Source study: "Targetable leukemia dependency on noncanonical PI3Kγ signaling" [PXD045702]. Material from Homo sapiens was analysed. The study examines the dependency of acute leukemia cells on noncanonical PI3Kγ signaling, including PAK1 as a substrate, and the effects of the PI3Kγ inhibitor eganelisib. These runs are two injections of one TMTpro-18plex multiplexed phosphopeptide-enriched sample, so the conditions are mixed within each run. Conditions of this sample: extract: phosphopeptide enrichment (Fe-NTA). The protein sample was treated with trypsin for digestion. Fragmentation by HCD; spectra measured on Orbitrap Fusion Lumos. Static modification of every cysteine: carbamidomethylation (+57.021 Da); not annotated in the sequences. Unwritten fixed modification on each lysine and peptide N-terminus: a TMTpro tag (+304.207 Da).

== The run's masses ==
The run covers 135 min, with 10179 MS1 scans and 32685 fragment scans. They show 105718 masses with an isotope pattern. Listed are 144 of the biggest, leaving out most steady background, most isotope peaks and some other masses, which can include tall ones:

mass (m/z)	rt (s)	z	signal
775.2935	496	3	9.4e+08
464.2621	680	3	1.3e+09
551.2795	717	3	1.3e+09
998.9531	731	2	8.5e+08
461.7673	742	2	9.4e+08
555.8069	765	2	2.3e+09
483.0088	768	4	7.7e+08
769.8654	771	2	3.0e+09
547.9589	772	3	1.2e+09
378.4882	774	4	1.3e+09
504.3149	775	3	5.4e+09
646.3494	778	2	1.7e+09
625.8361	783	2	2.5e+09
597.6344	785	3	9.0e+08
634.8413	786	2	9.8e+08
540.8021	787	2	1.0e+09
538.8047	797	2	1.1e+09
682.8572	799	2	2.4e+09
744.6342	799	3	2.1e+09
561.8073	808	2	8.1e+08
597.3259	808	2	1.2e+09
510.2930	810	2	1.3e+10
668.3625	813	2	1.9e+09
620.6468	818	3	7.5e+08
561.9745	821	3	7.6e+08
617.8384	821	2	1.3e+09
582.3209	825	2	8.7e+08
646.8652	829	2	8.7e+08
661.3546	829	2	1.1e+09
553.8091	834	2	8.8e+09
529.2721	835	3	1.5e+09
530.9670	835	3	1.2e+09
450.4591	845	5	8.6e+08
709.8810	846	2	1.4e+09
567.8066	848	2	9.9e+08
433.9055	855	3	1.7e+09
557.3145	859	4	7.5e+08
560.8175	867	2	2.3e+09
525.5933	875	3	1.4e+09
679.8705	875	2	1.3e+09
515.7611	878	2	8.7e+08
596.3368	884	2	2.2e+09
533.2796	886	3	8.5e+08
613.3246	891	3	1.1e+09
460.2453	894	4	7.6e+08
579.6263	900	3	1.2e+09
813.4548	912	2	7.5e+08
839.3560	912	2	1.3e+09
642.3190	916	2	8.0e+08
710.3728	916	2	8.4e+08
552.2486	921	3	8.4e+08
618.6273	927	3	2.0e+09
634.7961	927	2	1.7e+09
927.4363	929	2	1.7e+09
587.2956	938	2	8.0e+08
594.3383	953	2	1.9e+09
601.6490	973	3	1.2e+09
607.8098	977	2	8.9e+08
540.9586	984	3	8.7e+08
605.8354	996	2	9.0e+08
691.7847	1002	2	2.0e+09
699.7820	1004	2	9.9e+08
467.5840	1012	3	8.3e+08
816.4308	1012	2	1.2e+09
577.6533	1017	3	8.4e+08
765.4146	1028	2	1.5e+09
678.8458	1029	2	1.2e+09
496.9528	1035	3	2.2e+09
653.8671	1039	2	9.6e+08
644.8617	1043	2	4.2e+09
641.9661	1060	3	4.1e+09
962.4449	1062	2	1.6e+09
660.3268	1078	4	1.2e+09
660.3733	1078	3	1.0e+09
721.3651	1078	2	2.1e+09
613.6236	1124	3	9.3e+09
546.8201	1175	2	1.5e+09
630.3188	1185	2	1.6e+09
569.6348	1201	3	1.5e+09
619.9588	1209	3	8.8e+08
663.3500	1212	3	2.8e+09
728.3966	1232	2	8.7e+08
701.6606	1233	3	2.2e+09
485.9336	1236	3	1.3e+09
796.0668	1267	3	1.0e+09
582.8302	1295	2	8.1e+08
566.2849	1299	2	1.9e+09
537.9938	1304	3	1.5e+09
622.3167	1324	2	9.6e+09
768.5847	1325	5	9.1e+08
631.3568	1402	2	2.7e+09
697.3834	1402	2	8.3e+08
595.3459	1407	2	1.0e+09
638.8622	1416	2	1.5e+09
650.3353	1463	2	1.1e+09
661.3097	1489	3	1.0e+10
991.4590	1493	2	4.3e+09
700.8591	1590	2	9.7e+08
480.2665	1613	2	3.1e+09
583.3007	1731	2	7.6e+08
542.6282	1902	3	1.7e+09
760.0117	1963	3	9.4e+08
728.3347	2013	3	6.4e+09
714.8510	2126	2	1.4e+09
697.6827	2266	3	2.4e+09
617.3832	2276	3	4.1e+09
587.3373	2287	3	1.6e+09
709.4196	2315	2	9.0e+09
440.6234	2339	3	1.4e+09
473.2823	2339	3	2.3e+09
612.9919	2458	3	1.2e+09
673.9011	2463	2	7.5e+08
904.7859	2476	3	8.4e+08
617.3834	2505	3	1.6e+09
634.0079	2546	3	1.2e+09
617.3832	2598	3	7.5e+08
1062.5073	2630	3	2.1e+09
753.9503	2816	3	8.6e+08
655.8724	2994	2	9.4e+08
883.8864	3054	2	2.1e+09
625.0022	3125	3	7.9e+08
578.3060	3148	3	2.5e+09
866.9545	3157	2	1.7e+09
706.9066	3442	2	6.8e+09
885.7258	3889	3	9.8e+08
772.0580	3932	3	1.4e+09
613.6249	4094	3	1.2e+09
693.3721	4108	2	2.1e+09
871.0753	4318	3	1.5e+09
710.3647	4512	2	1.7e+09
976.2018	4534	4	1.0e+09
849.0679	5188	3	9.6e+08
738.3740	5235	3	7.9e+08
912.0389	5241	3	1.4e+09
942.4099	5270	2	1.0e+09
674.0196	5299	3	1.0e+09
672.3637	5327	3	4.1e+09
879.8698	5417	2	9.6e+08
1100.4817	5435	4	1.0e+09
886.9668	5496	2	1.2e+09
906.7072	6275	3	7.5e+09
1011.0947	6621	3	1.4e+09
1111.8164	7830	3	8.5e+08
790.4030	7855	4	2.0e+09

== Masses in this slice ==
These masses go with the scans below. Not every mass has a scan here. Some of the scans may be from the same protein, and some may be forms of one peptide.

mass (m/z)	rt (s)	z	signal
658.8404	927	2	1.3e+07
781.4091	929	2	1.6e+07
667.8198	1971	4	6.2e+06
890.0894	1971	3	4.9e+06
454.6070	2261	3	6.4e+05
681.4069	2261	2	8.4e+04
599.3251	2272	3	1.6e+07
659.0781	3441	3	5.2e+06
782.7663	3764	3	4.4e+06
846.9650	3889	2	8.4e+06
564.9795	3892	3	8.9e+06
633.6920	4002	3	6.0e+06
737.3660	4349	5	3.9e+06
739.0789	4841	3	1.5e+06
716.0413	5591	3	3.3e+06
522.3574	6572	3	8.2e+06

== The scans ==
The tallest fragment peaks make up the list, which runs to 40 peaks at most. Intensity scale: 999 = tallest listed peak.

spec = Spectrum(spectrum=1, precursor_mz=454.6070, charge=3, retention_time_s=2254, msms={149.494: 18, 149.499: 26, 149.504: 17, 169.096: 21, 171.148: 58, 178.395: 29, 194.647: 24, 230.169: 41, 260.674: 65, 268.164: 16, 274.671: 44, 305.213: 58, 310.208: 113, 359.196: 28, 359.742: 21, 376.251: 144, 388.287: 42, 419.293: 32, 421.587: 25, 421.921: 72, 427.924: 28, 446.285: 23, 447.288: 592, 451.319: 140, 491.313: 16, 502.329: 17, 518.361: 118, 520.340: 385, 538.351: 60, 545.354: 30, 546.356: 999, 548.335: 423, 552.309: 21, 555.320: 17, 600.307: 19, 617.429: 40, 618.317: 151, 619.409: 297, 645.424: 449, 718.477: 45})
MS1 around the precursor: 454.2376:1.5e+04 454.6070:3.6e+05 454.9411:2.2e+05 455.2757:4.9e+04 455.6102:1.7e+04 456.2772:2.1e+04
Interpretation: AAVVVS(ph)K
Certainty: 99%
Alternatives: none in contention
From: Nucleolar and coiled-body phosphoprotein 1 (NOLC1, Q14978)
Peak assignments: y2-H3PO4++ (260.674), cleaved tag (305.213), y3-H3PO4++ (310.208), y3++ (359.196), y4-H3PO4++ (359.742), b1 (376.251), a2 (419.293), b2 (447.288), y1 (451.319), a3 (518.361), y2-H3PO4 (520.340), b3 (546.356), y2-H2O (600.307), a4 (617.429), y2 (618.317), y3-H3PO4 (619.409), b4 (645.424), y4-H3PO4 (718.477)

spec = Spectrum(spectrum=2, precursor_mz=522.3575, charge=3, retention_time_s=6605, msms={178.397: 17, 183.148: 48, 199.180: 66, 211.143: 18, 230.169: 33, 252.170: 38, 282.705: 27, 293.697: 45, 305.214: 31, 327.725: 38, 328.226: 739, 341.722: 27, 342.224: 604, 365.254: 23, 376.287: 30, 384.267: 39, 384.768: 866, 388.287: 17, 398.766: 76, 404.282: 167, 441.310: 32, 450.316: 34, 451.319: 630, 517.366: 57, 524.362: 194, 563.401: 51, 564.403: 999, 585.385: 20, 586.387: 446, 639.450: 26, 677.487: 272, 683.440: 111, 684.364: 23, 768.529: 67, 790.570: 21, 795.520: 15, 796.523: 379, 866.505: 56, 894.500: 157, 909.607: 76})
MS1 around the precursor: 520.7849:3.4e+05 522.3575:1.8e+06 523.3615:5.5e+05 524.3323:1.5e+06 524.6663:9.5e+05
Interpretation: unidentified

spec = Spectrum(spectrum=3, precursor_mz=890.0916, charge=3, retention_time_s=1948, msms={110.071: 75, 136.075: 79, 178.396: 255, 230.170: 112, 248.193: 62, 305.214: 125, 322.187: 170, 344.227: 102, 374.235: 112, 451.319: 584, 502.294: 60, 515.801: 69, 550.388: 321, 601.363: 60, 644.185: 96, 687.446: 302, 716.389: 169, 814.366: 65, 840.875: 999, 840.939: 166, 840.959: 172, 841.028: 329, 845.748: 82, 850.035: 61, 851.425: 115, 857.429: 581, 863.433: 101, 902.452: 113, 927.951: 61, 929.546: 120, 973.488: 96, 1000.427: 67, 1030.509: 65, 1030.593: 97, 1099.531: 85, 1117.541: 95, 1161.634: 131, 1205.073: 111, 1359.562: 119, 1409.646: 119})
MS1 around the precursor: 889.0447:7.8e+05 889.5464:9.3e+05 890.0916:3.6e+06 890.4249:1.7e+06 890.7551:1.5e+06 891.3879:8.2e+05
Interpretation: S(ph)QVNGEAGSYEMTNQHVK selected as M+1
Certainty: 90%
Alternatives: none in contention
From: CTD small phosphatase-like protein 2 (CTDSPL2, Q05D32)
Peak assignments: imm(H) (110.071), imm(Y) (136.075), cleaved tag (305.214), y3++ (344.227), y1 (451.319), b2-H3PO4 (502.294), y6++ (515.801), y2 (550.388), b3-H3PO4 (601.363), y3 (687.446), y14++ (927.951), y5 (929.546), y6 (1030.593), y7 (1161.634)

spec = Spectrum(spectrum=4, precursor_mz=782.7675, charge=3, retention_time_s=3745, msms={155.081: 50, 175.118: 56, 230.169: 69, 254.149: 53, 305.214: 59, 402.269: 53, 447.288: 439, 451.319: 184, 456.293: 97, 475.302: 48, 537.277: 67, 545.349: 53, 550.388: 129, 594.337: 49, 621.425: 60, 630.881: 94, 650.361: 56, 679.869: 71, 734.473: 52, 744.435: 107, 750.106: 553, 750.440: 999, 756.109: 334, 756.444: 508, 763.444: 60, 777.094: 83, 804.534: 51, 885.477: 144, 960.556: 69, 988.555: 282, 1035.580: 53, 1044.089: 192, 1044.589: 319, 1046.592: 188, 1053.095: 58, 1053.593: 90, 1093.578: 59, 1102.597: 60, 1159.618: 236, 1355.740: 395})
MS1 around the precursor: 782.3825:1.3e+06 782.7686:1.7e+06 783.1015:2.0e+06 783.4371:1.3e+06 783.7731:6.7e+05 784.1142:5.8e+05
Interpretation: SKS(ph)PVGNPQLIQFSR
Certainty: 90%
Alternatives: S(ph)KSPVGNPQLIQFSR - 5%
These differ only in where the modification sits.
From: Meiosis regulator and mRNA stability factor 1 (MARF1, Q9Y4F3)
Peak assignments for the first candidate: y1 (175.118), int. PVG (254.149), cleaved tag (305.214), b3-H3PO4++ (447.288), y4 (537.277), b5-H3PO4++ (545.349), b5++ (594.337), b7-H3PO4++ (630.881), y5 (650.361), b7++ (679.869), prec-H3PO4+++ (750.106), prec-H3PO4+++ isotope (750.440), y6 (763.444), prec-NH3+++ (777.094), y8 (988.555), y9 (1102.597), y10 (1159.618), y12 (1355.740)

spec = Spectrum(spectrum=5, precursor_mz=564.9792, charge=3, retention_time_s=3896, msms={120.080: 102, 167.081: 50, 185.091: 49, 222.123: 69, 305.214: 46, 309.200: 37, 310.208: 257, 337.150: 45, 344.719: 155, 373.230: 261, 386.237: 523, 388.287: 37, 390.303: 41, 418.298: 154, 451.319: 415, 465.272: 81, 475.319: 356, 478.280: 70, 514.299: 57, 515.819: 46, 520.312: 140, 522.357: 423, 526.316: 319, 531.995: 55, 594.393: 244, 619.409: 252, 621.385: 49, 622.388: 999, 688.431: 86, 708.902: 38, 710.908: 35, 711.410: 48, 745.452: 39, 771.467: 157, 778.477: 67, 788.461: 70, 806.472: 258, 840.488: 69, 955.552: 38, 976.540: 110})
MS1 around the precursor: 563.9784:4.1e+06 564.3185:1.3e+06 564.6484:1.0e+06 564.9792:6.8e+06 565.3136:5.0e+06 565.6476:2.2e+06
Interpretation: IGFPSTS(ph)PAK
Certainty: 98%
Alternatives: none in contention
From: CAP-Gly domain-containing linker protein 2 (CLIP2, Q9UDT6)
Peak assignments: imm(F) (120.080), int. PS-H2O (167.081), int. PS (185.091), cleaved tag (305.214), y3++ (310.208), y4-H3PO4++ (344.719), a1 (390.303), b1 (418.298), y1 (451.319), b2 (475.319), y2 (522.357), a3 (594.393), y3 (619.409), b3 (622.388), y4-H3PO4 (688.431), a5 (778.477), b5-H2O (788.461), b5 (806.472), b7-H3PO4 (976.540)

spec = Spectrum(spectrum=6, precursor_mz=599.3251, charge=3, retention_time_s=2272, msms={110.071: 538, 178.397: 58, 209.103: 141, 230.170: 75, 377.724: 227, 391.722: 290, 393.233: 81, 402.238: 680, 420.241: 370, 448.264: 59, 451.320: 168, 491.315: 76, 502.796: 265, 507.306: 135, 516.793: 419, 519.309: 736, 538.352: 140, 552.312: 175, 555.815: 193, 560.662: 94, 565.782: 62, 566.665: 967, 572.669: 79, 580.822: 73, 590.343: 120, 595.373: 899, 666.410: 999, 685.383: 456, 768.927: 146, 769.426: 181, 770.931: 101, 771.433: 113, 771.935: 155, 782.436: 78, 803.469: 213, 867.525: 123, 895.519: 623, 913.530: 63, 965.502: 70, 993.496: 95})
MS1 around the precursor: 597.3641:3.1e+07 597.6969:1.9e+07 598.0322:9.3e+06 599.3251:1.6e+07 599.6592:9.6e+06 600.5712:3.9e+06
Interpretation: DVPS(ph)PLHAGSK
Certainty: 99%
Alternatives: none in contention
From: Meiosis regulator and mRNA stability factor 1 (MARF1, Q9Y4F3)
Peak assignments: imm(H) (110.071), int. HA (209.103), y5-H2O++ (393.233), y5++ (402.238), b1 (420.241), y1 (451.320), a2 (491.315), y7++ (507.306), b7-H3PO4++ (516.793), b2 (519.309), y2 (538.352), b8-H3PO4++ (552.312), b7++ (565.782), prec-H3PO4+++ (566.665), b9-H3PO4++ (580.822), y9-H3PO4++ (590.343), y3 (595.373), y4 (666.410), b4-H3PO4 (685.383), b5-H3PO4 (782.436), y5 (803.469), b6-H3PO4 (895.519), a6 (965.502), b6 (993.496)

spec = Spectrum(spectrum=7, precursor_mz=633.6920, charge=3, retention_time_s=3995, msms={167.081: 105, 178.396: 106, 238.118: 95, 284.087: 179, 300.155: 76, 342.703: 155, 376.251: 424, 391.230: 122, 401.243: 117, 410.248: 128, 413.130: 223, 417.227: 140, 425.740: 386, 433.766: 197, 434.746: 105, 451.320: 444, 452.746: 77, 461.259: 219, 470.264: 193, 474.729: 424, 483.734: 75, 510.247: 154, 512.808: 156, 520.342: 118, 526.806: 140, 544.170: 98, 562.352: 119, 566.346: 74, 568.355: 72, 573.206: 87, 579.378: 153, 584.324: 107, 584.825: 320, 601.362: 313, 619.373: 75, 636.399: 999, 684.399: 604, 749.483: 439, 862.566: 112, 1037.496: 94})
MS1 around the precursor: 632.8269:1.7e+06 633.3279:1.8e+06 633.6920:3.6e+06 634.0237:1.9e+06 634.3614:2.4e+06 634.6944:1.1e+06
Interpretation: APQT(ph)PSALLGQK
Certainty: 99%
Alternatives: none in contention
From: DNA-binding protein RFX7 (RFX7, Q2KHR2)
Peak assignments: b1 (376.251), y1 (451.320), y2-NH3 (562.352), y2 (579.378), b3 (601.362), y3-NH3 (619.373), y3 (636.399), b4-H3PO4 (684.399), y4 (749.483), y5 (862.566), b7 (1037.496)

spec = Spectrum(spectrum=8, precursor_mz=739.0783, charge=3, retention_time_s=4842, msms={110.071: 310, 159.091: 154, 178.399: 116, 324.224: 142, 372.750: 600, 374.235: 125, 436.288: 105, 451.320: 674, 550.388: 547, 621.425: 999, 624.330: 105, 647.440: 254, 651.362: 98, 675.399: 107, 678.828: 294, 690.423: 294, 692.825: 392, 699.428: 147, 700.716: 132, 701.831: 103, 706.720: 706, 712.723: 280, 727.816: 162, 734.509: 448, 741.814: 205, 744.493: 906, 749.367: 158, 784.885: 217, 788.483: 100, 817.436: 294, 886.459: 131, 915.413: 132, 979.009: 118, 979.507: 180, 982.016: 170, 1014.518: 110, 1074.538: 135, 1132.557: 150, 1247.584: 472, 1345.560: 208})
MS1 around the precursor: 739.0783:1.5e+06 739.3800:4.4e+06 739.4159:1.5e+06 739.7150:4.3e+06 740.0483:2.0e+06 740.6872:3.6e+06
Interpretation: LSS(ph)TLQETQVPPVK
Certainty: 50%
Alternatives: LS(ph)STLQETQVPPVK - 30%; LSST(ph)LQETQVPPVK - 15%
These differ only in where the modification sits.
From: DNA-binding protein RFX7 (RFX7, Q2KHR2)
Peak assignments for the first candidate: y3++ (324.224), y4++ (372.750), y1 (451.320), y2 (550.388), y3 (647.440), b4-H3PO4 (675.399), y4 (744.493), b5-H3PO4 (788.483), b5 (886.459), b6 (1014.518)

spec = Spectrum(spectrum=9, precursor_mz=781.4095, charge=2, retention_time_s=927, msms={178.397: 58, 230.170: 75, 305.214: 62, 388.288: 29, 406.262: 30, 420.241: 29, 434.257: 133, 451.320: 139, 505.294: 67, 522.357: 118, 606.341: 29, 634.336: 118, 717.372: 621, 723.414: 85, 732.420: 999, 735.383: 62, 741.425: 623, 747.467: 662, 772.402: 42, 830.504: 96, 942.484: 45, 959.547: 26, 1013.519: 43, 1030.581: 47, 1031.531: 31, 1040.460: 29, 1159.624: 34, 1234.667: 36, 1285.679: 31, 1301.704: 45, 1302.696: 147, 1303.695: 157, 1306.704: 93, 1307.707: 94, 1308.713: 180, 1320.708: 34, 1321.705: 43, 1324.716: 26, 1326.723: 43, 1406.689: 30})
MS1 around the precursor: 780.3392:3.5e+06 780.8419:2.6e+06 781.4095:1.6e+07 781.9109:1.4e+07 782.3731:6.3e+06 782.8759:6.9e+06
Interpretation: EAET(ph)PQAK
Certainty: 99%
Alternatives: none in contention
From: Nucleolar and coiled-body phosphoprotein 1 (NOLC1, Q14978)
Peak assignments: cleaved tag (305.214), a1 (406.262), b1 (434.257), y1 (451.320), b2 (505.294), y2 (522.357), a3 (606.341), b3 (634.336), b4-H3PO4 (717.372), prec-H3PO4++ (732.420), y4 (747.467), prec-H2O++ (772.402), y5-H3PO4 (830.504), b6-H3PO4 (942.484), y6-H3PO4 (959.547), b7-H3PO4 (1013.519), y7-H3PO4 (1030.581), b6 (1040.460)

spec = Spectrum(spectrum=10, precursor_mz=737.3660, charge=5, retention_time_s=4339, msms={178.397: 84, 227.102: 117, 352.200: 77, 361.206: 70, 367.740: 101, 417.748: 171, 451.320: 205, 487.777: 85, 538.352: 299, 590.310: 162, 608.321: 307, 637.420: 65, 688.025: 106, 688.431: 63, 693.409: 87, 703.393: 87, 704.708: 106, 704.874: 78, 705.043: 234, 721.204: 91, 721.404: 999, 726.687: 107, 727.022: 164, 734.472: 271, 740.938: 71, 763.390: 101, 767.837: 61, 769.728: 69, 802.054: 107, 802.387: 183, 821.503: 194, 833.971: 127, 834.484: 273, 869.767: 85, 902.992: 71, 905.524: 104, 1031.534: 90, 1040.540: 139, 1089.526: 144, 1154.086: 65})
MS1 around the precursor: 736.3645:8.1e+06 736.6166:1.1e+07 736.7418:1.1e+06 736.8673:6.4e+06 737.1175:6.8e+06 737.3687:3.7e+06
Interpretation: DTSLLASATDPEPCSS(ph)PHRPQMVSPVSK
Certainty: 75%
Alternatives: DTSLLASATDPEPCS(ph)SPHRPQMVSPVSK - 15%
These differ only in where the modification sits.
From: Protein TMED8 (TMED8, Q6PL24)
Peak assignments for the first candidate: int. PE (227.102), y4++ (367.740), y1 (451.320), y2 (538.352), b3-H2O (590.310), b3 (608.321), y3 (637.420), a4 (693.409), b4-H2O (703.393), b4 (721.404), y16+++ (726.687), y16+++ isotope (727.022), y4 (734.472), y18+++ (802.054), y18+++ isotope (802.387), y5 (821.503), y12++ (833.971), b5 (834.484), b6 (905.524), y16-H3PO4++ (1040.540), y16++ (1089.526)

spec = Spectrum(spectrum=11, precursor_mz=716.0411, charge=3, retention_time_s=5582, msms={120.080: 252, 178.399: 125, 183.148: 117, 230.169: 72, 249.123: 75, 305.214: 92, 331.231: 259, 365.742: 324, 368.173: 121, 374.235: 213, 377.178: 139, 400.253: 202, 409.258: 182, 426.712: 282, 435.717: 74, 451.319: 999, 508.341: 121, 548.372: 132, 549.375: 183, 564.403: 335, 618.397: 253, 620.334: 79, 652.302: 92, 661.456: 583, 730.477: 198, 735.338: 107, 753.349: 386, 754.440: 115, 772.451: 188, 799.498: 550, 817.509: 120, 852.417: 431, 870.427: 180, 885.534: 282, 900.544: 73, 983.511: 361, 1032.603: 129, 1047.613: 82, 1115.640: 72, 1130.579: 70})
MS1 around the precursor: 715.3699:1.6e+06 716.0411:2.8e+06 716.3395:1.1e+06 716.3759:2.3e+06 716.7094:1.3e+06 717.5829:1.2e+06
Interpretation: S(ph)PTTVLFTSS(ph)PIK
Certainty: 98%
Alternatives: none in contention
From: DNA-binding protein RFX7 (RFX7, Q2KHR2)
Peak assignments: imm(F) (120.080), int. FT (249.123), cleaved tag (305.214), y3++ (331.231), y4-H3PO4++ (365.742), y5-H3PO4++ (409.258), y1 (451.319), y2 (564.403), b3-H2O (652.302), y3 (661.456), y4-H3PO4 (730.477), b4-H2O (753.349), b5-H3PO4 (772.451), y5-H3PO4 (817.509), b5-H2O (852.417), b5 (870.427), b6-H3PO4 (885.534), b6 (983.511), b7-H3PO4 (1032.603), b7 (1130.579)

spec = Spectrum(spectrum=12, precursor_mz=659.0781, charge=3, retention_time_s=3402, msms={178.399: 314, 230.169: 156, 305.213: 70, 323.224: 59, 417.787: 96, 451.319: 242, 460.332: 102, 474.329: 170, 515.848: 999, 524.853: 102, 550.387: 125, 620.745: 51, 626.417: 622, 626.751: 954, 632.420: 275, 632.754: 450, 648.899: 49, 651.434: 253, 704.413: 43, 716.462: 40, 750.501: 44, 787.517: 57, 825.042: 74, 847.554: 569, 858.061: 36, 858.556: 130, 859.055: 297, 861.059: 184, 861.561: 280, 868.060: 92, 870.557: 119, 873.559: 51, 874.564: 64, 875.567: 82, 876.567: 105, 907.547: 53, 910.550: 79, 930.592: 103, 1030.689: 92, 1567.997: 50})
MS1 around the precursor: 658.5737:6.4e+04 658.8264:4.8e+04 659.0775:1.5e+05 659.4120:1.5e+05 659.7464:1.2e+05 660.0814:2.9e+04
Interpretation: PKIT(ph)PVTVK
Certainty: 99%
Alternatives: none in contention
From: Nucleolar and coiled-body phosphoprotein 1 (NOLC1, Q14978)
Peak assignments: cleaved tag (305.213), b2++ (417.787), y1 (451.319), b3++ (474.329), b4-H3PO4++ (515.848), y2 (550.387), prec-H3PO4+++ (626.417), prec-H3PO4+++ isotope (626.751), y3 (651.434), b7-H2O++ (704.413), y4 (750.501), y5 (847.554), y6-H3PO4 (930.592), b4-H3PO4 (1030.689)

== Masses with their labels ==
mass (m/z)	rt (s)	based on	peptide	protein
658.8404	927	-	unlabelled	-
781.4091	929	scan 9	EAET(ph)PQAK	NOLC1
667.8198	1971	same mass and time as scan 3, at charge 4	S(ph)QVNGEAGSYEMTNQHVK selected as M+1	CTDSPL2
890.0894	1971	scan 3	S(ph)QVNGEAGSYEMTNQHVK selected as M+1	CTDSPL2
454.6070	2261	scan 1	AAVVVS(ph)K	NOLC1
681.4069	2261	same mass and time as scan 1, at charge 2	AAVVVS(ph)K	NOLC1
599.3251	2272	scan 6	DVPS(ph)PLHAGSK	MARF1
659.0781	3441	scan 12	PKIT(ph)PVTVK	NOLC1
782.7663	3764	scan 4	SKS(ph)PVGNPQLIQFSR (site uncertain)	MARF1
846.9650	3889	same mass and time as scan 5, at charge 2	IGFPSTS(ph)PAK	CLIP2
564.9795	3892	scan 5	IGFPSTS(ph)PAK	CLIP2
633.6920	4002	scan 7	APQT(ph)PSALLGQK	RFX7
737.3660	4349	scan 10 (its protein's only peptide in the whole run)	DTSLLASATDPEPCSS(ph)PHRPQMVSPVSK (site uncertain)	TMED8 (rests on one peptide)
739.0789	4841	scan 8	LSS(ph)TLQETQVPPVK (site uncertain)	RFX7
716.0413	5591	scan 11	S(ph)PTTVLFTSS(ph)PIK	RFX7
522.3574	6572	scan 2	unlabelled	-

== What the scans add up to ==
- Scans 1, 9 and 12: 3 peptides of Nucleolar and coiled-body phosphoprotein 1 (NOLC1, Q14978). These scans cover residues 185-193, 573-579 and 594-601 of its 699 residues.
- Scans 4 and 6: 2 peptides of Meiosis regulator and mRNA stability factor 1 (MARF1, Q9Y4F3). These scans cover residues 63-73 and 1091-1105 of its 1742 residues.
- Scans 7, 8 and 11: 3 peptides of DNA-binding protein RFX7 (RFX7, Q2KHR2). These scans cover residues 446-458, 561-572 and 660-673 of its 1460 residues.